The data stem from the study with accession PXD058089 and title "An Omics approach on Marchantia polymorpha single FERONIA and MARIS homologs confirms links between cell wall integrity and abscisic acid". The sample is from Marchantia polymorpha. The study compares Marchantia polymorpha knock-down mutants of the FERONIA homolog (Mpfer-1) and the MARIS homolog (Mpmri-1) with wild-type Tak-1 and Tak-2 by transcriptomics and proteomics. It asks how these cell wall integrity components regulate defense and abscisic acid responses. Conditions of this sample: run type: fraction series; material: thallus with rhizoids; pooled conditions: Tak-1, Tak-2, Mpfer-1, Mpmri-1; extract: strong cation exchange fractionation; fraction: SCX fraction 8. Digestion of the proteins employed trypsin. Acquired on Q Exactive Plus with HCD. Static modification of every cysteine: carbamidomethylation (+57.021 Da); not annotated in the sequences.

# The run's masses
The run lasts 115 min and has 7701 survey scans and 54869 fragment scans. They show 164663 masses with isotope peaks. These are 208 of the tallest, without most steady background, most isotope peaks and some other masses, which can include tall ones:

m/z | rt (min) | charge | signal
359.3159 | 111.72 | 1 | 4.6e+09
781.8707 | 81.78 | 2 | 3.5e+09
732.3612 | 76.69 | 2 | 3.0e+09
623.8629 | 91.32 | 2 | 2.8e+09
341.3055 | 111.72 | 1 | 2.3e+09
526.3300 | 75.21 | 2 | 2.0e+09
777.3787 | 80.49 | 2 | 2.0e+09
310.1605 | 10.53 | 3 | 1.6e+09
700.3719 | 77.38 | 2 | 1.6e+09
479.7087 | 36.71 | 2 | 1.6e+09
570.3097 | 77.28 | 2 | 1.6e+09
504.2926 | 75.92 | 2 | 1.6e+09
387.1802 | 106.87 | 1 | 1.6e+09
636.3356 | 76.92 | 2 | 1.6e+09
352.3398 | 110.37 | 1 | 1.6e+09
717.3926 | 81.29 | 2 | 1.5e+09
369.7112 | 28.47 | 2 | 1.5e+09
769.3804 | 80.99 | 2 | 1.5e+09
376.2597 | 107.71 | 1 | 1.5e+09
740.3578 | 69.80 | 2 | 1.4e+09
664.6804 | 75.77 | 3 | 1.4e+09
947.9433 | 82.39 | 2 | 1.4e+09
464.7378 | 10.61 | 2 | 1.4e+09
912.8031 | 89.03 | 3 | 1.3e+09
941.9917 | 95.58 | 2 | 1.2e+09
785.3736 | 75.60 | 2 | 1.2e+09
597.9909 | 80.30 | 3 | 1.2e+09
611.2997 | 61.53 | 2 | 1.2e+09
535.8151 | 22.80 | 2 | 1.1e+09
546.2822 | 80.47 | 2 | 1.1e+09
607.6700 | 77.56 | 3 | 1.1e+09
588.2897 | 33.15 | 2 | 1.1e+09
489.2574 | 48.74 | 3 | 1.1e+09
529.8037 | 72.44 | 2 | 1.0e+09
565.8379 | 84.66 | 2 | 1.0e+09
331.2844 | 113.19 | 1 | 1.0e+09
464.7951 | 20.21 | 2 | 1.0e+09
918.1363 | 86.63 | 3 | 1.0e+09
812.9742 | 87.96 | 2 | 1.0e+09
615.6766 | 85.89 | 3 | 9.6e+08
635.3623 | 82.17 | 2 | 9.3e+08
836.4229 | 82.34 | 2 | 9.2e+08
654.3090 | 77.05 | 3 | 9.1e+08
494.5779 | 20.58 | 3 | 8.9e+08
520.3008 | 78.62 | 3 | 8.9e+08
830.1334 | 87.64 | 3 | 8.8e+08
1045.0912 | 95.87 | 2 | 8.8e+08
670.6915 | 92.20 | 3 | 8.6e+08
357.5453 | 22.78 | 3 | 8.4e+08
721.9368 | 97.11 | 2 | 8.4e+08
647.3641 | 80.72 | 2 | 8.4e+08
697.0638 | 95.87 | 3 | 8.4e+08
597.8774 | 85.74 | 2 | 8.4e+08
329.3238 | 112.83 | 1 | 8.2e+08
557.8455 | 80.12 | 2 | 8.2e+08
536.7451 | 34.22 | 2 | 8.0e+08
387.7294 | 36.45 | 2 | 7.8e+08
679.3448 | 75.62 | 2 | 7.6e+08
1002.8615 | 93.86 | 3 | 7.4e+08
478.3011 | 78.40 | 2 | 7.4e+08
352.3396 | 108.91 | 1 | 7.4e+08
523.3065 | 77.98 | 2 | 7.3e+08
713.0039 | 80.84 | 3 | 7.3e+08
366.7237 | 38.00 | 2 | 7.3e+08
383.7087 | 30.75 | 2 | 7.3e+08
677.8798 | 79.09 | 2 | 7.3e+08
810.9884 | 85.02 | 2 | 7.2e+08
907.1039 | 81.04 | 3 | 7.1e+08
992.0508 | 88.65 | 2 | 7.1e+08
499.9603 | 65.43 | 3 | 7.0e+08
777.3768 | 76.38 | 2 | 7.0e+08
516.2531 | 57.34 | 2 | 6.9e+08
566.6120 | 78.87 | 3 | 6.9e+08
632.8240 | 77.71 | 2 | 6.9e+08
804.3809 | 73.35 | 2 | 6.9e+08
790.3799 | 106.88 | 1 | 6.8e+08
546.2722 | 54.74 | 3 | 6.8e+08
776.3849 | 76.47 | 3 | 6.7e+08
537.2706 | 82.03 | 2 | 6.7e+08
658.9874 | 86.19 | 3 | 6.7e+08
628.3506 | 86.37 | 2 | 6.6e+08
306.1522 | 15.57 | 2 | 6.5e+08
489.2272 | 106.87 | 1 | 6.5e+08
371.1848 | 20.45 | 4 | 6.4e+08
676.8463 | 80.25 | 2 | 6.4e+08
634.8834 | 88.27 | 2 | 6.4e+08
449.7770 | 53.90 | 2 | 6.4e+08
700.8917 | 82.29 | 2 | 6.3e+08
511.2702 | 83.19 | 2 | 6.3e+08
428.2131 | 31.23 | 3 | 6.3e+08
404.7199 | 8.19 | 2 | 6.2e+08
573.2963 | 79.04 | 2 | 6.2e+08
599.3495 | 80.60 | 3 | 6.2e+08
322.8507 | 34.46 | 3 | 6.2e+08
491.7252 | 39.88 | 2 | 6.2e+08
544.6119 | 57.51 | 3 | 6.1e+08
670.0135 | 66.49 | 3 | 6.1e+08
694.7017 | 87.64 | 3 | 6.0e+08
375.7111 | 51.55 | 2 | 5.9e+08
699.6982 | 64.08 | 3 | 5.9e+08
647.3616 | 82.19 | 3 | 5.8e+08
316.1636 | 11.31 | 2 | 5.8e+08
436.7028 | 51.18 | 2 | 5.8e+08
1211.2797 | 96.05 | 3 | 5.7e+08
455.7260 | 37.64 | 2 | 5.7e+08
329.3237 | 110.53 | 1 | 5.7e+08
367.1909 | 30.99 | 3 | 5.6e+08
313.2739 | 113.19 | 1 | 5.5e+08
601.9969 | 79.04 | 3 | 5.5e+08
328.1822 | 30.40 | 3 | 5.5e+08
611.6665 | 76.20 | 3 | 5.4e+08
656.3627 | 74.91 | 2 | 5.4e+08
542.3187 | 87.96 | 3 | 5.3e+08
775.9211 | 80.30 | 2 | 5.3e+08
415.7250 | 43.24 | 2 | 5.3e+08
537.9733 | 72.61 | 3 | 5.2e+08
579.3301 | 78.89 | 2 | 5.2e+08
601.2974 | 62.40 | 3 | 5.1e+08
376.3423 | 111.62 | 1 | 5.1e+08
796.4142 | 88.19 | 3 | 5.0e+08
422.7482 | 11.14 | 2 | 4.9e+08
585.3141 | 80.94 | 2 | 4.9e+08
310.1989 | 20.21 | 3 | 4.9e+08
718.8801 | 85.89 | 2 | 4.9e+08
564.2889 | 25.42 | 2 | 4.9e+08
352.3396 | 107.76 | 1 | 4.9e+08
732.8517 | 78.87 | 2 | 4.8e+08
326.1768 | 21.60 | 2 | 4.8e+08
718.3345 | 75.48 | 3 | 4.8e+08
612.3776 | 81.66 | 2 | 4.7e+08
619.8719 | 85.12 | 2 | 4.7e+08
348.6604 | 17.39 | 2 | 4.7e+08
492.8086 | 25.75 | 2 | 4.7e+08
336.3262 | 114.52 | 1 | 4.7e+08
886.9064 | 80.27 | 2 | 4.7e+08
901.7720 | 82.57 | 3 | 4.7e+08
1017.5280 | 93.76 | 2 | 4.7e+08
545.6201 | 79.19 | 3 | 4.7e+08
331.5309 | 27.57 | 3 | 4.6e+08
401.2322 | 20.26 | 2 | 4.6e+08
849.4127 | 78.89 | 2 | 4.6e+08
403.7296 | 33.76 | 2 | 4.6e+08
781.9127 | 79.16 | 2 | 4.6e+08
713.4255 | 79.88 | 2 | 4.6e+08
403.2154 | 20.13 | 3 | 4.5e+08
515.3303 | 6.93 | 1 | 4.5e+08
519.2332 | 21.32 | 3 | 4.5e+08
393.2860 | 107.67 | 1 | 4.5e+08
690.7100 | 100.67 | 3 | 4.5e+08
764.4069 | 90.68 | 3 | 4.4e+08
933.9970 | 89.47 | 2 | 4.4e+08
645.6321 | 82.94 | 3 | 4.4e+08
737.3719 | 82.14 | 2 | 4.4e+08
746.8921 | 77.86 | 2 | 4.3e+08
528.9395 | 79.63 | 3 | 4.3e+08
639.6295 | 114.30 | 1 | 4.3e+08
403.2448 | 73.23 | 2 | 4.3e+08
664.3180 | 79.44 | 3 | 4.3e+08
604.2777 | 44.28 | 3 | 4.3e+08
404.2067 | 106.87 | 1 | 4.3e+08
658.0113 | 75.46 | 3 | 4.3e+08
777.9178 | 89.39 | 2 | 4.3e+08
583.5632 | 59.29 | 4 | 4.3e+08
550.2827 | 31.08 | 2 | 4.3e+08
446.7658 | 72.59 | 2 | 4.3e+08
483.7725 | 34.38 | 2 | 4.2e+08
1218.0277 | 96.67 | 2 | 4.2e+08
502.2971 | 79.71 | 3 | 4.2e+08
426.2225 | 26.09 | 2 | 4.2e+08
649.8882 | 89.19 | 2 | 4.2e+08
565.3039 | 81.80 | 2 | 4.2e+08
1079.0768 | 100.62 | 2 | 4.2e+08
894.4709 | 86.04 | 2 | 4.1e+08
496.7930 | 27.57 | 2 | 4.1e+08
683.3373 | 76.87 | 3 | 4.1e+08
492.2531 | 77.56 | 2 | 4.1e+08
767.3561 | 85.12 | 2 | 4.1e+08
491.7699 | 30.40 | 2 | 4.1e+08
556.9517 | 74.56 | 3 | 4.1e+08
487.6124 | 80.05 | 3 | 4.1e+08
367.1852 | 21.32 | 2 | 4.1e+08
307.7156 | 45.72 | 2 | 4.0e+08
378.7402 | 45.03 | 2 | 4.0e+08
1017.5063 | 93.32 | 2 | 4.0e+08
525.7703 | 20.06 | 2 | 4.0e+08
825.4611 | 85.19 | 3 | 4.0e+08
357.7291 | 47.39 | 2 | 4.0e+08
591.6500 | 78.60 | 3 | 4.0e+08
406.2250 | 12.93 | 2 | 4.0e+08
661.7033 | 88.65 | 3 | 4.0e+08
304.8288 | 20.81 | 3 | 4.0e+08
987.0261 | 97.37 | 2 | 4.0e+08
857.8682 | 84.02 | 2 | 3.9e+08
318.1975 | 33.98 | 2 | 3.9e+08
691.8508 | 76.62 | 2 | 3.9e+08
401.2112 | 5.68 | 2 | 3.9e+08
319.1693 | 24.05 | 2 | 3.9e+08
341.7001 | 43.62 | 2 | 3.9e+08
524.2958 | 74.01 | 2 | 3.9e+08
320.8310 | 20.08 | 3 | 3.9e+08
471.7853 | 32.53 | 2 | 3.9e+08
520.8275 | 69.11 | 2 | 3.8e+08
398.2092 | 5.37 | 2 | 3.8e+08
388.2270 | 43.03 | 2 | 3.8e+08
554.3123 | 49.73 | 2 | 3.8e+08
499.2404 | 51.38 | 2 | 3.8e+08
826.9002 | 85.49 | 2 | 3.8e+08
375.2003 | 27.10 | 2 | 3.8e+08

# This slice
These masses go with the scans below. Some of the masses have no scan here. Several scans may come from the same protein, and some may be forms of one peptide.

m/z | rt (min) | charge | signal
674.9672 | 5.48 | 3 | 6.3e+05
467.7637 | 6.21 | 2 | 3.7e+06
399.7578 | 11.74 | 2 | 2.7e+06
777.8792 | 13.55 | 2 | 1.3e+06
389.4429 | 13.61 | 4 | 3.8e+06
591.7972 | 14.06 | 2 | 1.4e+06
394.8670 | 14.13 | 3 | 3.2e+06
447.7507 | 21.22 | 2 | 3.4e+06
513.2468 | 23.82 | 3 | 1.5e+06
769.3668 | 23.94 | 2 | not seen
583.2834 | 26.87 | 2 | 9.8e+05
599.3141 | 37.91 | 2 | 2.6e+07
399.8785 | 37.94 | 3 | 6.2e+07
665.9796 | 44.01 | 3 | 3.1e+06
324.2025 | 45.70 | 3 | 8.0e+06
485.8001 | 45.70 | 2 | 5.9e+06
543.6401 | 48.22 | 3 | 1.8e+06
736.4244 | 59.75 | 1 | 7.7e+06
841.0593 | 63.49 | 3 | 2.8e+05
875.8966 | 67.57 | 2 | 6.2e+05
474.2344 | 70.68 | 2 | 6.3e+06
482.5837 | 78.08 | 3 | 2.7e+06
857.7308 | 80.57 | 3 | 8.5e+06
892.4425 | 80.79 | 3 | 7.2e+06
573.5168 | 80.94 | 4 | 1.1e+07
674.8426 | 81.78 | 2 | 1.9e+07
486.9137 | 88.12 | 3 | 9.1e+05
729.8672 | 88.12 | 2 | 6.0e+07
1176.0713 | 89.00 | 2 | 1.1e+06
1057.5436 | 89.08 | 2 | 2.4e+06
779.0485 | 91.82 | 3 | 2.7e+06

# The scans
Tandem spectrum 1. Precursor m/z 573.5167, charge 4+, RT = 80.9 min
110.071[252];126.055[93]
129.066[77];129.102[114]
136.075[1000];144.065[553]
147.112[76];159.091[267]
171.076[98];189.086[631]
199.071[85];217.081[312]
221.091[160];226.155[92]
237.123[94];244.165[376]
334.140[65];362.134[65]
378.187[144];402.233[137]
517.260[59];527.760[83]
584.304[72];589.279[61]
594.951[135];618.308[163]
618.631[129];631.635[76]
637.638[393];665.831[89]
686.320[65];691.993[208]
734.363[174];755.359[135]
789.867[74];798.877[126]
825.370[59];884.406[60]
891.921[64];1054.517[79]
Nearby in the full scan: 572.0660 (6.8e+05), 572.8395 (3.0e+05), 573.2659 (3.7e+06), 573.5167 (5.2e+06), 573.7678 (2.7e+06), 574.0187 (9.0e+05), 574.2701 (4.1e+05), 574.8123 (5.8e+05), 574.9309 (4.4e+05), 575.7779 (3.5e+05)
Fragment assignments: 147.11 y1, 244.17 y2, 402.23 y4, 517.26 y5, 618.31 y6, 755.36 y7, 378.19 y7^2, 884.41 y8, 1054.52 y10, 527.76 y10^2, 584.30 y11^2, 665.83 y12^2, 734.36 y13^2, 798.88 y14^2, 891.92 y15^2, 594.95 y15^3, 618.63 y16^3, 637.64 y17^3, 691.99 y18^3, 217.08 b2, 129.10 y1-H2O, 226.16 y2-H2O, 199.07 b2-H2O, 362.13 b3-H2O, 189.09 a2, 129.07 int GA, 221.09 int YG, 110.07 H immonium, 136.08 Y immonium, 159.09 W immonium
Best hit: DTYGAWEHYLGLEHTDSAPK with an M+1 precursor
Conf.: confident

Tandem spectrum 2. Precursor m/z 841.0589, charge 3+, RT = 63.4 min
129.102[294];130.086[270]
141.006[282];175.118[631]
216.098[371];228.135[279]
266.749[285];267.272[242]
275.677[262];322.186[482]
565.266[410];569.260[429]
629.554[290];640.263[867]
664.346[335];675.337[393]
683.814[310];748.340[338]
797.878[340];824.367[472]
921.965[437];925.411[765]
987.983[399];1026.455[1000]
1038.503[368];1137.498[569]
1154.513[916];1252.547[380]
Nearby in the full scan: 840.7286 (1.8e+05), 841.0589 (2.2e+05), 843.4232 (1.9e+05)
Fragment assignments: none made
Best hit: unassigned

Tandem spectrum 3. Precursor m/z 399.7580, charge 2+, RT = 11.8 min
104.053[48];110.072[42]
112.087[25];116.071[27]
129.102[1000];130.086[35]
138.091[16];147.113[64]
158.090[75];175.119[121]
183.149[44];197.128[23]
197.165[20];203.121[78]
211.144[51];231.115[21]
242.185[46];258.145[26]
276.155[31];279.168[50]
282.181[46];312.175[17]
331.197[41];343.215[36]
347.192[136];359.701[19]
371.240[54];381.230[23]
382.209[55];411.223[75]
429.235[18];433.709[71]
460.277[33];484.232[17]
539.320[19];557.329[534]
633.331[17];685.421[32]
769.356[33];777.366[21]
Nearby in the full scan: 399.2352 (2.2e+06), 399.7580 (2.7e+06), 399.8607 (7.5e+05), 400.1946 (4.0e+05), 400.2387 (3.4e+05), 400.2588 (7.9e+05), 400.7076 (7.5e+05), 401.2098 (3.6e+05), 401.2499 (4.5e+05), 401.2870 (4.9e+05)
Fragment assignments: 147.11 y1, 276.16 y2, 347.19 y3, 460.28 y4, 557.33 y5, 279.17 y5^2, 685.42 y6, 343.22 y6^2, 242.19 b2, 129.10 y1-H2O, 130.09 y1-NH3, 258.15 y2-H2O, 539.32 y5-H2O, 282.18 int PIA, 411.22 int PIAE
Best hit: IKPIAEK
Conf.: fairly confident

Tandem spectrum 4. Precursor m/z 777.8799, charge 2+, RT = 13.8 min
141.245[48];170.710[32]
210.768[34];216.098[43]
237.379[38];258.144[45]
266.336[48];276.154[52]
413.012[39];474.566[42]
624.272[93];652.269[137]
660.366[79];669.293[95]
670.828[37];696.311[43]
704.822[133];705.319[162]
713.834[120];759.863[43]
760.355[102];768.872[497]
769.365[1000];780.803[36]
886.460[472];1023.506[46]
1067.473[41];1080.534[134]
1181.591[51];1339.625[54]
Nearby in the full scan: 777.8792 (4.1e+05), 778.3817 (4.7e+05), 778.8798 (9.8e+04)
Fragment assignments: 276.15 y2, 660.37 y5, 886.46 y7, 1023.51 y8, 1080.53 y9, 1181.59 y10, 216.10 b2, 669.29 b7, 704.82 b13^2, 258.14 y2-H2O, 652.27 b7-NH3, 696.31 b13-NH3^2, 768.87 parent-H2O^2, 769.37 parent-NH3^2, 705.32 b13^2 iso1
Best hit: QSSATGHPEIRDEK
Conf.: confident

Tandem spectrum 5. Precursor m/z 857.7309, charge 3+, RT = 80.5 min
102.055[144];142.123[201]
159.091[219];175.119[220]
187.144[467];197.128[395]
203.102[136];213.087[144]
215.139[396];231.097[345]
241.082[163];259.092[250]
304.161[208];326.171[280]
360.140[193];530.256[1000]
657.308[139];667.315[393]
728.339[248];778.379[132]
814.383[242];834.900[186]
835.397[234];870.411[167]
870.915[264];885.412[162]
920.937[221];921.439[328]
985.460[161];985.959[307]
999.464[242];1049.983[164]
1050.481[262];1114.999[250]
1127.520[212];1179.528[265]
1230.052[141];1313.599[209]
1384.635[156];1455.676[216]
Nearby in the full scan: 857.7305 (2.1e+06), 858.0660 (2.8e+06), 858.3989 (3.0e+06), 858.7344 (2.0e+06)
Fragment assignments: 175.12 y1, 304.16 y2, 530.26 y4, 667.32 y5, 814.38 y6, 885.41 y7, 999.46 y8, 1127.52 y9, 1313.60 y10, 657.31 y10^2, 1384.64 y11, 1455.68 y12, 728.34 y12^2, 834.90 y14^2, 870.41 y15^2, 920.94 y16^2, 985.46 y17^2, 1049.98 y18^2, 215.14 b2, 197.13 b2-H2O, 326.17 b3-H2O, 187.14 a2, 203.10 int TE-CO, 213.09 int TE-H2O, 231.10 int TE, 241.08 int EE-H2O, 259.09 int EE, 360.14 int TEE, 102.06 E immonium, 159.09 W immonium, 835.40 y14^2 iso1, 870.92 y15^2 iso1, 921.44 y16^2 iso1, 985.96 y17^2 iso1, 1050.48 y18^2 iso1
Best hit: ITEEEETANVAAWQNAFHPEER
Conf.: confident

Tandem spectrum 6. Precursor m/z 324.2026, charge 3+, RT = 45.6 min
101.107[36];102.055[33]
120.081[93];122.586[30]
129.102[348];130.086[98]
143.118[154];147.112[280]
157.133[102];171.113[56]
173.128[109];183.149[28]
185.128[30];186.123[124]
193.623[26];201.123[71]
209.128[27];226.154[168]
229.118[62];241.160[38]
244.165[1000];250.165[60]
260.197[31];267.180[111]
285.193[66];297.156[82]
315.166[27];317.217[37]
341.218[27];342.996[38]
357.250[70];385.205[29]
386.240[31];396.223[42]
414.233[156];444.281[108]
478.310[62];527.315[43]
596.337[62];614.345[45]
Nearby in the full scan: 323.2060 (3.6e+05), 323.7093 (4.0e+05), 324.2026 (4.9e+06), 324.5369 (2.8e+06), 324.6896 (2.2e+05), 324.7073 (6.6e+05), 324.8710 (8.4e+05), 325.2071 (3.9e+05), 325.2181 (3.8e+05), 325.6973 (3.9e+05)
Fragment assignments: 147.11 y1, 244.17 y2, 122.59 y2^2, 357.25 y3, 444.28 y4, 186.12 b2, 285.19 b3, 414.23 b4, 527.32 b5, 614.35 b6, 129.10 y1-H2O, 130.09 y1-NH3, 226.15 y2-H2O, 267.18 b3-H2O, 396.22 b4-H2O, 596.34 b6-H2O, 386.24 a4, 173.13 int LS-CO, 201.12 int LS, 229.12 int VE, 101.11 K immonium, 102.06 E immonium
Best hit: GKVELSIPK
Conf.: confident

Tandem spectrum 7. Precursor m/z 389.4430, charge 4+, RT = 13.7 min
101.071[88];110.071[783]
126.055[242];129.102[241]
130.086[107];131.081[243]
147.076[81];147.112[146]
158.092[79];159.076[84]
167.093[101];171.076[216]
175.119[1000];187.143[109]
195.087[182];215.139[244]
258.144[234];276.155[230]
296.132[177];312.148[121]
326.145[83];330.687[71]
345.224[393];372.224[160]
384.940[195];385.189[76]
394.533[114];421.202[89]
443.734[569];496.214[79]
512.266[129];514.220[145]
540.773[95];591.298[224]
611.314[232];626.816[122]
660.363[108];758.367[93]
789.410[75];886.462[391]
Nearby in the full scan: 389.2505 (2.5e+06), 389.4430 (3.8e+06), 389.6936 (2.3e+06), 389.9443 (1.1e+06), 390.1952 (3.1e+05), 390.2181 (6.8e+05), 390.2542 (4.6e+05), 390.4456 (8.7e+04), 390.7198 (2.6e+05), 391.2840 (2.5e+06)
The same neutral mass as scan 4, at another charge and at about the same time. Shared peaks include scan 4's y2, y5 and y7.
Fragment assignments: 147.11 y1, 276.16 y2, 660.36 y5, 330.69 y5^2, 789.41 y6, 886.46 y7, 443.73 y7^2, 512.27 y8^2, 540.77 y9^2, 591.30 y10^2, 394.53 y10^3, 626.82 y11^2, 129.10 y1-H2O, 130.09 y1-NH3, 258.14 y2-H2O, 514.22 b6-H2O, 326.15 b7-H2O^2, 101.07 a1, 384.94 parent-H2O^4, 385.19 parent-NH3^4, 131.08 int SA-CO, 159.08 int SA, 167.09 int GH-CO, 195.09 int GH, 296.13 int TGH, 611.31 int PEIRD, 110.07 H immonium
Best hit: QSSATGHPEIRDEK
Conf.: confident

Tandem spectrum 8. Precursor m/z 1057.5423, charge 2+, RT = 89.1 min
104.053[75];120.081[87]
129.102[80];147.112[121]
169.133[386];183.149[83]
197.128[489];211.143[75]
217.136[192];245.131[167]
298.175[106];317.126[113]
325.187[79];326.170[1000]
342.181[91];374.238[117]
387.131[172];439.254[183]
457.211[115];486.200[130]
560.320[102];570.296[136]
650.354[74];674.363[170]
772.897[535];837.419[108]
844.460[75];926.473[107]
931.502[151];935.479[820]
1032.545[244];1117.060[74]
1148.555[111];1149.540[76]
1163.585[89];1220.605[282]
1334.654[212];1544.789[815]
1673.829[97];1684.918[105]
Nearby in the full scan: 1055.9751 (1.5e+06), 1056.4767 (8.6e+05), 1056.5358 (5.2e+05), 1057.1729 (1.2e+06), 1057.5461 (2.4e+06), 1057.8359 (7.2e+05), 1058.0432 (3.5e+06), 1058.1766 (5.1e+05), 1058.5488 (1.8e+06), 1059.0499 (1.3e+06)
Fragment assignments: 147.11 y1, 374.24 y4, 560.32 y5, 674.36 y6, 844.46 y8, 931.50 y9, 1032.55 y10, 1163.59 y11, 1220.61 y12, 1334.65 y13, 1544.79 y15, 772.90 y15^2, 1673.83 y16, 837.42 y16^2, 935.48 y18^2, 245.13 b2, 342.18 b3, 570.30 b5, 129.10 y1-H2O, 926.47 y18-H2O^2, 217.14 a2, 169.13 int PV-CO, 183.15 int PL-CO, 197.13 int PV, 211.14 int PL, 325.19 int PLN, 326.17 int PVE, 439.25 int VEPL, 457.21 int MPVE, 650.35 int PVEPLN, 104.05 M immonium
Best hit: IMPVEPLNGMTSAVNWGAVK
Conf.: confident

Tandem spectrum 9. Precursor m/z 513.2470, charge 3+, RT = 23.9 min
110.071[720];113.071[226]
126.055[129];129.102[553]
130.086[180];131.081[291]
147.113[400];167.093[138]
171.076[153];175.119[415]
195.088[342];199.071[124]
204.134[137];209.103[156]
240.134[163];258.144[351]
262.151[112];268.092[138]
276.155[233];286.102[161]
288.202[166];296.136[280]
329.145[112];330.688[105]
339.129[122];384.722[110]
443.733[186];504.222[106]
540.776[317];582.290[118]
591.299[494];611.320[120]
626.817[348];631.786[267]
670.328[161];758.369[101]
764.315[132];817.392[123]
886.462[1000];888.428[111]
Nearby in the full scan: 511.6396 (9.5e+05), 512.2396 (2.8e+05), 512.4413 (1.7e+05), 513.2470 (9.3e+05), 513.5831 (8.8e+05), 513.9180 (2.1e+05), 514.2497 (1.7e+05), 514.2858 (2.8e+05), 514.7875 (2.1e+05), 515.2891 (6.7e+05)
Relative to scan 7, the neutral mass is about 17.02 Da lighter. Shared peaks include scan 7's y1, y2, y5^2, y7, y7^2, y9^2, y10^2 and y11^2.
Fragment assignments: 147.11 y1, 276.16 y2, 330.69 y5^2, 886.46 y7, 443.73 y7^2, 540.78 y9^2, 591.30 y10^2, 626.82 y11^2, 670.33 y12^2, 199.07 b2, 286.10 b3, 631.79 b12^2, 129.10 y1-H2O, 130.09 y1-NH3, 258.14 y2-H2O, 582.29 y10-H2O^2, 268.09 b3-H2O, 339.13 b4-H2O, 171.08 a2, 167.09 int GH-CO, 195.09 int GH, 296.14 int TGH, 110.07 H immonium
Best hit: [Gln->pyro-Glu]-QSSATGHPEIRDEK
Conf.: confident

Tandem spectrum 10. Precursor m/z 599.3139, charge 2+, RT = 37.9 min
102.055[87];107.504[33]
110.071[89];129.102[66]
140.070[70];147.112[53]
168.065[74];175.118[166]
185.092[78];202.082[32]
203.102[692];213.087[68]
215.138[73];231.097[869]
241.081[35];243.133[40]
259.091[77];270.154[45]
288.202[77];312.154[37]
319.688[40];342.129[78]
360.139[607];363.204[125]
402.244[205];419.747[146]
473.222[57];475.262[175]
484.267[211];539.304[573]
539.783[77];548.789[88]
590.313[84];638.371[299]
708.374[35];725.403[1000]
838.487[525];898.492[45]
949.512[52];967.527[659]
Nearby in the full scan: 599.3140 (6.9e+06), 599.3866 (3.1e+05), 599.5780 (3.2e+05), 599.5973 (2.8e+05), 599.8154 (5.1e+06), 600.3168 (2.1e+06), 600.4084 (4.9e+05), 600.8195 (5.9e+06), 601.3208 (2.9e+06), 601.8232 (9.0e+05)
Fragment assignments: 175.12 y1, 288.20 y2, 402.24 y3, 539.30 y4, 638.37 y5, 319.69 y5^2, 725.40 y6, 363.20 y6^2, 838.49 y7, 419.75 y7^2, 967.53 y8, 484.27 y8^2, 548.79 y9^2, 231.10 b2, 360.14 b3, 473.22 b4, 708.37 y6-NH3, 949.51 y8-H2O, 475.26 y8-H2O^2, 539.78 y9-H2O^2, 213.09 b2-H2O, 342.13 b3-H2O, 203.10 a2, 590.31 parent-H2O^2, 215.14 int EL-CO, 241.08 int EE-H2O, 243.13 int EL, 259.09 int EE, 102.06 E immonium, 110.07 H immonium
Best hit: TEELSVHNIR
Conf.: confident

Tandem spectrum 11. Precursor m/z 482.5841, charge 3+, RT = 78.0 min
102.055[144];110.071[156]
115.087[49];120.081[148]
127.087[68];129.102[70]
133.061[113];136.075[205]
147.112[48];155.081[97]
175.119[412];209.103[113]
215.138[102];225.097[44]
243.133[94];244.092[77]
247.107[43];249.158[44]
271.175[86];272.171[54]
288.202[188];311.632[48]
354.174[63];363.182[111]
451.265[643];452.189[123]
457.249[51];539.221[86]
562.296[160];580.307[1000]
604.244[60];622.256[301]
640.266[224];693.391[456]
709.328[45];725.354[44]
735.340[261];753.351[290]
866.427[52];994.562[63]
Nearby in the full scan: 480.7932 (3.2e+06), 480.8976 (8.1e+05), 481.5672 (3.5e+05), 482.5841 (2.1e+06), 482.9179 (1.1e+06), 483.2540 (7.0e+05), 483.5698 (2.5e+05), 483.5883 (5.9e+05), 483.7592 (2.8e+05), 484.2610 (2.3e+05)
Fragment assignments: 175.12 y1, 288.20 y2, 451.27 y3, 580.31 y4, 693.39 y5, 994.56 y8, 244.09 b2, 452.19 b4, 539.22 b5, 640.27 b6, 753.35 b7, 866.43 b8, 271.18 y2-NH3, 562.30 y4-H2O, 622.26 b6-H2O, 311.63 b6-H2O^2, 735.34 b7-H2O, 725.35 a7, 209.10 int AH, 215.14 int TL, 225.10 int HS, 243.13 int LE, 102.06 E immonium, 110.07 H immonium, 136.08 Y immonium
Best hit: DQAHSTLLEYLR
Conf.: confident

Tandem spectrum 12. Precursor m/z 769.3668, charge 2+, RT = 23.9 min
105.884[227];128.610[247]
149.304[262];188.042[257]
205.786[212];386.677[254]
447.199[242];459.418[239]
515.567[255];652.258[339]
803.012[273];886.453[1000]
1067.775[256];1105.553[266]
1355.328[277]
Fragment assignments: 886.45 y7, 652.26 b7
Best hit: [Gln->pyro-Glu]-QSSATGHPEIRDEK
Conf.: tentative

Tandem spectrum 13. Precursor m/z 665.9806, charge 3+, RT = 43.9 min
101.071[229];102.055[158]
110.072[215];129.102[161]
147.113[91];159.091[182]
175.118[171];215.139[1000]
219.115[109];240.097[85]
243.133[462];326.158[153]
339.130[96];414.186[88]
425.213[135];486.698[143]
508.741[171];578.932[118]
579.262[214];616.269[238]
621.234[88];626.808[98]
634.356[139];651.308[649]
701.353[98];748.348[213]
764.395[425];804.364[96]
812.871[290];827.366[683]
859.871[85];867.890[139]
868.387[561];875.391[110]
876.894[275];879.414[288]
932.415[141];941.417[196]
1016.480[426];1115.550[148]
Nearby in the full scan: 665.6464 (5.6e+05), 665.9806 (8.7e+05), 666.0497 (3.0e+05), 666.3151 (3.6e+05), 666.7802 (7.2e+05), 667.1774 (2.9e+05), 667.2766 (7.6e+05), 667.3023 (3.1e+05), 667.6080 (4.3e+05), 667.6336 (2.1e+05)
Fragment assignments: 175.12 y1, 425.21 y3, 651.31 y5, 326.16 y5^2, 764.40 y6, 879.41 y7, 1016.48 y8, 508.74 y8^2, 1115.55 y9, 626.81 y10^2, 748.35 y12^2, 812.87 y13^2, 876.89 y14^2, 941.42 y15^2, 243.13 b2, 616.27 b10^2, 804.36 y13-NH3^2, 867.89 y14-H2O^2, 868.39 y14-NH3^2, 932.42 y15-H2O^2, 215.14 a2, 101.07 Q immonium, 102.06 E immonium, 110.07 H immonium
Best hit: LEQEENHVHDLPESYR with an M+1 precursor
Conf.: confident

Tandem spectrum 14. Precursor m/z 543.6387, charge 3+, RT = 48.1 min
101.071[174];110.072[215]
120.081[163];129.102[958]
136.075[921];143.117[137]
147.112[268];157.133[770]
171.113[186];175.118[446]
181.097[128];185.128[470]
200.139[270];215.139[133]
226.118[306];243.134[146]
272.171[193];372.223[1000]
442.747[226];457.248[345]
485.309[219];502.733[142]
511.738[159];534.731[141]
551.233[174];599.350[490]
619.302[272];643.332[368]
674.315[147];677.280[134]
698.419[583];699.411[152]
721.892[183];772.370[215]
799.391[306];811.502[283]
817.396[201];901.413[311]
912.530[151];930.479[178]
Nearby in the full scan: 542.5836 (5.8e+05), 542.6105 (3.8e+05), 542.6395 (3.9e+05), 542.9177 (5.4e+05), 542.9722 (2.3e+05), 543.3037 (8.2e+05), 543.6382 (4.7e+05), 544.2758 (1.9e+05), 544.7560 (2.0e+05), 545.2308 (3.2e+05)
Fragment assignments: 147.11 y1, 372.22 y3, 485.31 y4, 599.35 y5, 698.42 y6, 811.50 y7, 200.14 b2, 619.30 b7, 817.40 b9, 930.48 b10, 129.10 y1-H2O, 120.08 b3-H2O^2, 799.39 b9-H2O, 101.07 Q immonium
Best hit: AKGSTSSPTLVNLPQK with an M+1 precursor
Conf.: confident

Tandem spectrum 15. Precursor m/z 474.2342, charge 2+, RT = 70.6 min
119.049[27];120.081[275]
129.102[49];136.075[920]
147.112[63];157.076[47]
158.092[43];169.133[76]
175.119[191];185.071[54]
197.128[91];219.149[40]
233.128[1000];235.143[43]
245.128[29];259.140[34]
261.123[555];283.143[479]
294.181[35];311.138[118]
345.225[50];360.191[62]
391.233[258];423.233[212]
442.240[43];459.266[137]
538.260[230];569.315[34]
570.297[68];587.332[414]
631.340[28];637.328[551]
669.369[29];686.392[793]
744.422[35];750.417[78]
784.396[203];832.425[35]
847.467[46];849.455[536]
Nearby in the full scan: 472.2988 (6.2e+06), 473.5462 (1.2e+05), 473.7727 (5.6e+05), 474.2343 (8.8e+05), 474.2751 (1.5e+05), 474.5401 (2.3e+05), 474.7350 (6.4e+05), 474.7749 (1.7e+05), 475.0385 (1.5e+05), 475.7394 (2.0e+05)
Fragment assignments: 175.12 y1, 423.23 y3, 538.26 y4, 637.33 y5, 784.40 y6, 311.14 b2, 158.09 y1-NH3, 259.14 y2-NH3, 261.12 y4-NH3^2, 283.14 a2, 120.08 F immonium, 136.08 Y immonium
Best hit: YFVDFTR
Conf.: confident
Another precursor seems to contribute: VPYPVPFK/2 at m/z 473.77, with 147.11 y1, 197.13 b2, 294.18 y2, 360.19 b3, 391.23 y3, 750.42 y6, 847.47 y7

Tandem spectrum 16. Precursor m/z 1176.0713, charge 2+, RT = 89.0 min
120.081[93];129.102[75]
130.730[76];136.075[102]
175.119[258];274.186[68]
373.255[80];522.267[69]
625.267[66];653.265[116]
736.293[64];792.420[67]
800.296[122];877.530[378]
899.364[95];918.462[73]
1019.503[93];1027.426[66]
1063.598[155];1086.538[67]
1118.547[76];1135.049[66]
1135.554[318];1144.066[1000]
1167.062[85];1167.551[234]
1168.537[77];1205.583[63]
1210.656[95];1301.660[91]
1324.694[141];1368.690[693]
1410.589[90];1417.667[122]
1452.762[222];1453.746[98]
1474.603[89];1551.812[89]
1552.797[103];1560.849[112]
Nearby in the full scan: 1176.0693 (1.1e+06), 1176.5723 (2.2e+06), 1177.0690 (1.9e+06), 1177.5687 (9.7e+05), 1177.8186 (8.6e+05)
Fragment assignments: 175.12 y1, 274.19 y2, 373.26 y3, 877.53 y7, 1063.60 y9, 1210.66 y10, 1324.69 y11, 1452.76 y12, 1551.81 y13, 918.46 y15^2, 1118.55 y19^2, 653.27 b6, 800.30 b7, 899.36 b8, 1027.43 b9, 1474.60 b13, 625.27 a6, 1144.07 parent-CH4SO^2, 1167.06 parent-H2O^2, 1167.55 parent-NH3^2, 120.08 F immonium
Best hit: DASQNHM[Oxidation]VQNFGEPFFLVVR
Conf.: confident

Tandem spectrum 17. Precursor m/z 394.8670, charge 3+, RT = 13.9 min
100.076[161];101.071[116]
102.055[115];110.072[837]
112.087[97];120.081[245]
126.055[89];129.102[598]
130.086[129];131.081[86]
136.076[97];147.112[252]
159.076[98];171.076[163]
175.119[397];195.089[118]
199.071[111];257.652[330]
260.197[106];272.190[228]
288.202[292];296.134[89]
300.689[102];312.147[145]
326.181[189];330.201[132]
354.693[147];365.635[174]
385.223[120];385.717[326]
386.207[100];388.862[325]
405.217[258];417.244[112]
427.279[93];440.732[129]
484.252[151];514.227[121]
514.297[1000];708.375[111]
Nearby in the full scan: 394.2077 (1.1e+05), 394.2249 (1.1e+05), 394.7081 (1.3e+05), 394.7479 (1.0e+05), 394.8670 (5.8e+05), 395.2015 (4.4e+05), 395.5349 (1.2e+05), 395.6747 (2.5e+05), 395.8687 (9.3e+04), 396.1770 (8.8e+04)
Compared with scan 7, the neutral mass is about 372.16 Da lighter. Moved by the same mass, divided by the ion's charge: that scan's y5 to 288.20 (y2 here), y6 to 417.24 (y3 here), y7 to 514.30 (y4 here), y7^2 to 257.65 (y4^2 here), y8^2 to 326.18 (y5^2 here).
Fragment assignments: 175.12 y1, 288.20 y2, 417.24 y3, 514.30 y4, 257.65 y4^2, 326.18 y5^2, 708.38 y6, 354.69 y6^2, 405.22 y7^2, 440.73 y8^2, 484.25 y9^2, 199.07 b2-NH3, 514.23 b6-H2O, 101.07 a1, 388.86 parent-H2O^3, 131.08 int SA-CO, 159.08 int SA, 195.09 int GH, 296.13 int TGH, 102.06 E immonium, 110.07 H immonium, 112.09 R-NH3 immonium
Best hit: QSSATGHPEIR
Conf.: confident

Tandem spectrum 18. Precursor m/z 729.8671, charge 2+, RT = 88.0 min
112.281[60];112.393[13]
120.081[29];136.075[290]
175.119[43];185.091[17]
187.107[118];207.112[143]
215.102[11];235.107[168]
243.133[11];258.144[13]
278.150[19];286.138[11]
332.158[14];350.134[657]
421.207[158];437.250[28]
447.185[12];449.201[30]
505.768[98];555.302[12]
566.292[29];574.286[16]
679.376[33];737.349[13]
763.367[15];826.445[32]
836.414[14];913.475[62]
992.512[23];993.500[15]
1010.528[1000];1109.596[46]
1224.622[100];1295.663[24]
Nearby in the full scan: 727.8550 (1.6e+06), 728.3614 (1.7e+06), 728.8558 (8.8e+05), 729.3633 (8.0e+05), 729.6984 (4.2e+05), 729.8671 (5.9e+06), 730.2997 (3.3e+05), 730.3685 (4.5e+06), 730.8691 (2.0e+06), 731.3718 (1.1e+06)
Fragment assignments: 175.12 y1, 437.25 y3, 566.29 y4, 679.38 y5, 826.45 y6, 913.48 y7, 1010.53 y8, 505.77 y8^2, 1109.60 y9, 555.30 y9^2, 1224.62 y10, 1295.66 y11, 235.11 b2, 350.13 b3, 449.20 b4, 992.51 y8-H2O, 993.50 y8-NH3, 207.11 a2, 421.21 a4, 185.09 int PS, 187.11 int DV-CO, 215.10 int DV, 243.13 int LE, 286.14 int ADV, 332.16 int PSF, 574.29 int PSFLE, 737.35 int PSFLEY, 120.08 F immonium, 136.08 Y immonium
Best hit: YADVPSFLEYVR
Conf.: confident

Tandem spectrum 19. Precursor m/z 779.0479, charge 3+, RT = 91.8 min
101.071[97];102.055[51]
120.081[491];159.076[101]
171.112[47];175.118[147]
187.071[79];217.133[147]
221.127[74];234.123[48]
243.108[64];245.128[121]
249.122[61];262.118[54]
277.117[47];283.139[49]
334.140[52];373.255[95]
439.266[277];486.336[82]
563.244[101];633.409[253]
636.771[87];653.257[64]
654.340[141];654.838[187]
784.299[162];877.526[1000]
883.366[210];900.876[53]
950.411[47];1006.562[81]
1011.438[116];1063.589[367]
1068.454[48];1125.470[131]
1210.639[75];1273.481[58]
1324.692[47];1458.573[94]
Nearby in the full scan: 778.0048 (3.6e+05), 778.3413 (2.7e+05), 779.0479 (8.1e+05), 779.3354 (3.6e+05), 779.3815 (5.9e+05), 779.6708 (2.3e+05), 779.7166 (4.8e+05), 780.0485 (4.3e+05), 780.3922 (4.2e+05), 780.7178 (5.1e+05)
Relative to scan 16, the neutral mass is about 16.01 Da lighter. Shared peaks include that scan's b6, y1, y3, y7, y9, y10 and y11. Shifted by that mass: scan 16's b7 to 784.30, b8 to 883.37, b9 to 1011.44.
Fragment assignments: 175.12 y1, 373.26 y3, 486.34 y4, 633.41 y5, 877.53 y7, 439.27 y7^2, 1006.56 y8, 1063.59 y9, 1210.64 y10, 1324.69 y11, 187.07 b2, 653.26 b6, 784.30 b7, 883.37 b8, 1011.44 b9, 1125.47 b10, 563.24 b10^2, 636.77 b11^2, 654.34 y11-NH3^2, 159.08 a2, 217.13 int PF-CO, 234.12 int NF-CO, 243.11 int QN, 245.13 int PF, 262.12 int NF, 334.14 int FGE, 101.07 Q immonium, 102.06 E immonium, 120.08 F immonium, 654.84 y11-NH3^2 iso1
Best hit: DASQNHMVQNFGEPFFLVVR
Conf.: confident

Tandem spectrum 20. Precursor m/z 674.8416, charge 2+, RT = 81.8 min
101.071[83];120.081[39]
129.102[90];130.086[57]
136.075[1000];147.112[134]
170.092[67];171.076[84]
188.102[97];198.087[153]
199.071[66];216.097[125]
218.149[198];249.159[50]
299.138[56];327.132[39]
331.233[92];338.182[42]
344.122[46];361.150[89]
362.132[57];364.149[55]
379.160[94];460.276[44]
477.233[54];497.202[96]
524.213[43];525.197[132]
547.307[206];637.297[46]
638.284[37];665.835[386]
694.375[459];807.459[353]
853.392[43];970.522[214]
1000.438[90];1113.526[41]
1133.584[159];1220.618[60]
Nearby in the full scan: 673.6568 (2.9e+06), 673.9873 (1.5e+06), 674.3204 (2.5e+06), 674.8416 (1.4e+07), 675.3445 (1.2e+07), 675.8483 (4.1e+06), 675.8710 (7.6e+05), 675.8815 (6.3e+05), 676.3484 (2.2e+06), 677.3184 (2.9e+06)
Fragment assignments: 147.11 y1, 218.15 y2, 331.23 y3, 460.28 y4, 547.31 y5, 694.38 y6, 807.46 y7, 970.52 y8, 1133.58 y9, 1220.62 y10, 216.10 b2, 379.16 b3, 129.10 y1-H2O, 130.09 y1-NH3, 198.09 b2-H2O, 199.07 b2-NH3, 361.15 b3-H2O, 362.13 b3-NH3, 524.21 b4-H2O, 525.20 b4-NH3, 637.30 b5-H2O, 638.28 b5-NH3, 1000.44 b8-H2O, 1113.53 b9-H2O, 101.07 a1, 188.10 a2, 665.84 parent-H2O^2, 299.14 int YY-CO, 327.13 int YY, 364.15 int FSE, 477.23 int LFSE, 120.08 F immonium, 136.08 Y immonium
Best hit: QSYYLFSEIAK
Conf.: confident

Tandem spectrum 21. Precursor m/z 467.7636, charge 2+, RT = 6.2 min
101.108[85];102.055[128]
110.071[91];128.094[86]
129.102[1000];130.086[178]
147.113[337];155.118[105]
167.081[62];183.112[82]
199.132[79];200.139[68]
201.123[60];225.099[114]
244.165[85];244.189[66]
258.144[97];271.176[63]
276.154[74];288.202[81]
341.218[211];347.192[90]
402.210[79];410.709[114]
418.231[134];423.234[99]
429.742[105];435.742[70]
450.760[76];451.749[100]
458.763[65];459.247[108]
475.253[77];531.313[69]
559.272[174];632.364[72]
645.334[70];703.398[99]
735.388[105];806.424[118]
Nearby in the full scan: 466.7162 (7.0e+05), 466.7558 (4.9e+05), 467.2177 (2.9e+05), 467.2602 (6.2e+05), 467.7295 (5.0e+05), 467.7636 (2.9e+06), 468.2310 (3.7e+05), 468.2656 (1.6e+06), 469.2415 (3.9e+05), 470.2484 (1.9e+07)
Fragment assignments: 147.11 y1, 418.23 y4, 531.31 y5, 632.36 y6, 806.42 y8, 129.10 y1-H2O, 130.09 y1-NH3, 101.11 a1, 458.76 parent-H2O^2, 459.25 parent-NH3^2
Best hit: KSSTIVDGK
Conf.: fairly confident

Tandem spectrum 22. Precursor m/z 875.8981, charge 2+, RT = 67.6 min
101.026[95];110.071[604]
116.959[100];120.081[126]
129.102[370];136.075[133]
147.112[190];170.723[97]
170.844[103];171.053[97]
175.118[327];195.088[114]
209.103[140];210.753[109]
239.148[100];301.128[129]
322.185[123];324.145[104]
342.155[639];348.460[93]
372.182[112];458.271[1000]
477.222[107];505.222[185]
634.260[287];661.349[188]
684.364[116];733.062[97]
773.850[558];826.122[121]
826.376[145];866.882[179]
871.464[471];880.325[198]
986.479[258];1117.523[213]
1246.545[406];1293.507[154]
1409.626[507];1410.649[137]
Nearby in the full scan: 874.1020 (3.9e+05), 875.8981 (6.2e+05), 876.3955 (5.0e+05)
Fragment assignments: 175.12 y1, 458.27 y4, 871.46 y8, 986.48 y9, 1117.52 y10, 1409.63 y12, 773.85 y13^2, 342.16 b3, 505.22 b4, 634.26 b5, 880.33 b7, 1293.51 b11, 324.15 b3-H2O, 477.22 a4, 866.88 parent-H2O^2, 195.09 int GH, 301.13 int HY, 110.07 H immonium, 120.08 F immonium, 136.08 Y immonium
Best hit: FGHYEMDGLQDPVSR
Conf.: confident

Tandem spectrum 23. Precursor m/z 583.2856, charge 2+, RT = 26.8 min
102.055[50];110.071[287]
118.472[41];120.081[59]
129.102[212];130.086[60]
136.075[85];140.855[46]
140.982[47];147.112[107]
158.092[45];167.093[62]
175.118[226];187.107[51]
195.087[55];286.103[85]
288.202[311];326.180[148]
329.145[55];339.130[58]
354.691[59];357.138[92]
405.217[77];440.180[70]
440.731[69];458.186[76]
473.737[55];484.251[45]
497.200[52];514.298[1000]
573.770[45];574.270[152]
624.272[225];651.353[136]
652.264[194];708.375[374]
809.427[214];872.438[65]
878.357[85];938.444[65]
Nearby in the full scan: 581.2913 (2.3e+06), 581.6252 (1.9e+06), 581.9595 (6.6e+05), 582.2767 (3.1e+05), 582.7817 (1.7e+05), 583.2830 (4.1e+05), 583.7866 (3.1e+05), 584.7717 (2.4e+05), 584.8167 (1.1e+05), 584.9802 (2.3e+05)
Relative to scan 17, the neutral mass is about 17.02 Da lighter. Recurring here: scan 17's y2, y4, y5^2, y6, y6^2, y7^2, y8^2 and y9^2.
Fragment assignments: 175.12 y1, 288.20 y2, 514.30 y4, 651.35 y5, 326.18 y5^2, 708.38 y6, 354.69 y6^2, 809.43 y7, 405.22 y7^2, 440.73 y8^2, 484.25 y9^2, 286.10 b3, 357.14 b4, 458.19 b5, 652.26 b7, 878.36 b9, 158.09 y1-NH3, 339.13 b4-H2O, 440.18 b5-H2O, 497.20 b6-H2O, 329.15 a4, 624.27 a7, 574.27 parent-H2O^2, 167.09 int GH-CO, 195.09 int GH, 102.06 E immonium, 110.07 H immonium
Best hit: [Gln->pyro-Glu]-QSSATGHPEIR
Conf.: confident

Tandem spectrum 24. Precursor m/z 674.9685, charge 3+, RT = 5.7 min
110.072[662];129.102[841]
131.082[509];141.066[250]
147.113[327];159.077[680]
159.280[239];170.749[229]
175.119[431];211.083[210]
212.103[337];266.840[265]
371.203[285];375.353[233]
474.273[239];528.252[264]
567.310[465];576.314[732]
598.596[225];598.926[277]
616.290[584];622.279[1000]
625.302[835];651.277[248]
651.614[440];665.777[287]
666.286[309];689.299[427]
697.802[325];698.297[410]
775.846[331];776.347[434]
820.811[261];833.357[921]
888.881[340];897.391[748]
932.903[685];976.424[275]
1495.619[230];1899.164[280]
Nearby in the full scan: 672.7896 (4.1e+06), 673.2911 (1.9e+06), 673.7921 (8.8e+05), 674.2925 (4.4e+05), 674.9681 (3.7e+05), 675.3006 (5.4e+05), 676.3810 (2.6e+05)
Fragment assignments: 147.11 y1, 371.20 y3, 528.25 y10^2, 697.80 y13^2, 775.85 y15^2, 833.36 y16^2, 897.39 y18^2, 598.60 y18^3, 932.90 y19^2, 622.28 y19^3, 976.42 y20^2, 159.08 b2, 129.10 y1-H2O, 689.30 y13-NH3^2, 888.88 y18-NH3^2, 141.07 b2-H2O, 212.10 b3-H2O, 131.08 a2, 110.07 H immonium, 598.93 y18^3 iso1, 776.35 y15^2 iso1
Best hit: ASAGAN[Deamidated]GVHSDSSNGHTTHSK
Conf.: leaning
Alternatives: ASAGANGVHSDSSN[Deamidated]GHTTHSK - doubtful
Positional isomers that this scan does not fully resolve.

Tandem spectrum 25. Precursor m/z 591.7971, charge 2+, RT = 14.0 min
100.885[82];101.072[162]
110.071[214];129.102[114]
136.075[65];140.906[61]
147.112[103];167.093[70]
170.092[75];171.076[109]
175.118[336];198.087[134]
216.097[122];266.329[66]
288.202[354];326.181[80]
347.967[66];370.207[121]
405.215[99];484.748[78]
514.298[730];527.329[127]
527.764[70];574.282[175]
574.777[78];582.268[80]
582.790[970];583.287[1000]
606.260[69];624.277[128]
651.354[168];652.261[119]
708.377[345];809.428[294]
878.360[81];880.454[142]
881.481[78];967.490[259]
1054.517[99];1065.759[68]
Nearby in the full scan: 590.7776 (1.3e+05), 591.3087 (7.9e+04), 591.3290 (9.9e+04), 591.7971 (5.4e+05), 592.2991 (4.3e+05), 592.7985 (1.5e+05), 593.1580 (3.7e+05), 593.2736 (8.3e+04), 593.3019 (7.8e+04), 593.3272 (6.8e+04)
The same neutral mass as scan 17, in a different charge state and at about the same time. Shared peaks include that scan's y1, y2, y4, y5^2, y6 and y7^2.
Fragment assignments: 175.12 y1, 288.20 y2, 514.30 y4, 651.35 y5, 326.18 y5^2, 708.38 y6, 809.43 y7, 405.22 y7^2, 880.45 y8, 967.49 y9, 1054.52 y10, 527.76 y10^2, 216.10 b2, 198.09 b2-H2O, 652.26 b7-NH3, 878.36 b9-NH3, 101.07 a1, 582.79 parent-H2O^2, 583.29 parent-NH3^2, 110.07 H immonium
Best hit: QSSATGHPEIR
Conf.: confident

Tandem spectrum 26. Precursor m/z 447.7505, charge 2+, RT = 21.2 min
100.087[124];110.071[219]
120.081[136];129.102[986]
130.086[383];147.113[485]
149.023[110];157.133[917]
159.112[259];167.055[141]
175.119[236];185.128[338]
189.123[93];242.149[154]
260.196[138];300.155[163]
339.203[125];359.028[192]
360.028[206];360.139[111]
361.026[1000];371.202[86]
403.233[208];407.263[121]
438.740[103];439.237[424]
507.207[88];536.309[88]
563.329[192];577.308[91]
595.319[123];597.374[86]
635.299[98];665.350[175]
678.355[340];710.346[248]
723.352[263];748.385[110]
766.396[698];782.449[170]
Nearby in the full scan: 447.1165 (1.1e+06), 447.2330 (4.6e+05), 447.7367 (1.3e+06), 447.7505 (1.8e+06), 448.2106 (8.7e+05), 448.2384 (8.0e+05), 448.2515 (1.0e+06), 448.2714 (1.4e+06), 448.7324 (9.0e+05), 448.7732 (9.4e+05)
Fragment assignments: 147.11 y1, 260.20 y2, 407.26 y3, 536.31 y4, 665.35 y5, 766.40 y6, 635.30 b5, 748.39 b6, 129.10 y1-H2O, 130.09 y1-NH3, 438.74 parent-H2O^2, 439.24 parent-NH3^2, 360.14 int TEE, 507.21 int TEEF, 120.08 F immonium
Best hit: KTEEFLK
Conf.: confident

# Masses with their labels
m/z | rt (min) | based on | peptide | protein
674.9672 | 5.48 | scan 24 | ASAGAN[Deamidated]GVHSDSSNGHTTHSK (site uncertain) | xanthine dehydrogenase (A0A176VEQ9)
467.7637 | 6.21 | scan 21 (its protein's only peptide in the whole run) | KSSTIVDGK | Uncharacterized protein (A0AAF6BX74) (rests on one peptide)
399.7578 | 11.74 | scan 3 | IKPIAEK | xanthine dehydrogenase (A0A176VEQ9)
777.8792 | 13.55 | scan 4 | QSSATGHPEIRDEK | Uncharacterized protein (A0A176VH96)
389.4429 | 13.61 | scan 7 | QSSATGHPEIRDEK | Uncharacterized protein (A0A176VH96)
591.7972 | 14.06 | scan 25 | QSSATGHPEIR | Uncharacterized protein (A0A176VH96)
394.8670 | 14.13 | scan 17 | QSSATGHPEIR | Uncharacterized protein (A0A176VH96)
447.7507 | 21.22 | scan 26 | KTEEFLK | xanthine dehydrogenase (A0A176VEQ9)
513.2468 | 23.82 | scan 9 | [Gln->pyro-Glu]-QSSATGHPEIRDEK | Uncharacterized protein (A0A176VH96)
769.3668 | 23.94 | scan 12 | [Gln->pyro-Glu]-QSSATGHPEIRDEK (uncertain) | Uncharacterized protein (A0A176VH96), if the peptide is right
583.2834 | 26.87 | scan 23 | [Gln->pyro-Glu]-QSSATGHPEIR | Uncharacterized protein (A0A176VH96)
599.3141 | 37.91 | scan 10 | TEELSVHNIR | ubiquitinyl hydrolase 1 (A0A176W5H6)
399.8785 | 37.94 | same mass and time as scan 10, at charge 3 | TEELSVHNIR | ubiquitinyl hydrolase 1 (A0A176W5H6)
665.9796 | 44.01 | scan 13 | LEQEENHVHDLPESYR with an M+1 precursor | xanthine dehydrogenase (A0A176VEQ9)
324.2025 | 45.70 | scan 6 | GKVELSIPK | ubiquitinyl hydrolase 1 (A0A176W5H6)
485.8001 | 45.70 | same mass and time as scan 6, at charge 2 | GKVELSIPK | ubiquitinyl hydrolase 1 (A0A176W5H6)
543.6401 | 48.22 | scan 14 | AKGSTSSPTLVNLPQK with an M+1 precursor | Uncharacterized protein (A0A176VH96)
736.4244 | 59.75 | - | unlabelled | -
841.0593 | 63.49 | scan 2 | unlabelled | -
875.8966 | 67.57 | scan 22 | FGHYEMDGLQDPVSR | Uncharacterized protein (A0A176VH96)
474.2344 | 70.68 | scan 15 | YFVDFTR | Uncharacterized protein (A0A176VH96)
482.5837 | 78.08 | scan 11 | DQAHSTLLEYLR | xanthine dehydrogenase (A0A176VEQ9)
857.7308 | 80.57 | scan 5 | ITEEEETANVAAWQNAFHPEER | Uncharacterized protein (A0A176VH96)
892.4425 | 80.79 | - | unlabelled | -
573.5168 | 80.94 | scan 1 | DTYGAWEHYLGLEHTDSAPK with an M+1 precursor | ubiquitinyl hydrolase 1 (A0A176W5H6)
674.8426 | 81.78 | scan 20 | QSYYLFSEIAK | Uncharacterized protein (A0A176VH96)
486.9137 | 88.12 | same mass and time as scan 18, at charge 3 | YADVPSFLEYVR | ubiquitinyl hydrolase 1 (A0A176W5H6)
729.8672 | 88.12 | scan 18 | YADVPSFLEYVR | ubiquitinyl hydrolase 1 (A0A176W5H6)
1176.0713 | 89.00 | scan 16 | DASQNHM[Oxidation]VQNFGEPFFLVVR | ubiquitinyl hydrolase 1 (A0A176W5H6)
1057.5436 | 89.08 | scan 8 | IMPVEPLNGMTSAVNWGAVK | Uncharacterized protein (A0A176VH96)
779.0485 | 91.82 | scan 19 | DASQNHMVQNFGEPFFLVVR | ubiquitinyl hydrolase 1 (A0A176W5H6)

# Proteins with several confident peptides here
- Scans 1, 6, 10, 16, 18 and 19: 5 peptides of ubiquitinyl hydrolase 1 (AXG93_2334s1170, A0A176W5H6). These scans cover residues 798-809, 922-931, 952-960, 1020-1039 and 1092-1111 of its 1131 residues.
- Scans 3, 11, 13, 24 and 26: 5 peptides of xanthine dehydrogenase (AXG93_1040s1020, A0A176VEQ9). These scans cover residues 38-49, 236-256, 534-540, 593-608 and 1173-1179 of its 1404 residues.
- Scans 4, 5, 7, 8, 9, 14, 15, 17, 20, 22, 23 and 25: 8 peptides of Uncharacterized protein (AXG93_4888s1070, A0A176VH96). These scans cover residues 95-108, 250-265, 284-305, 336-355, 398-404, 657-667 and 725-739 of its 793 residues. Scan 12 may belong here too.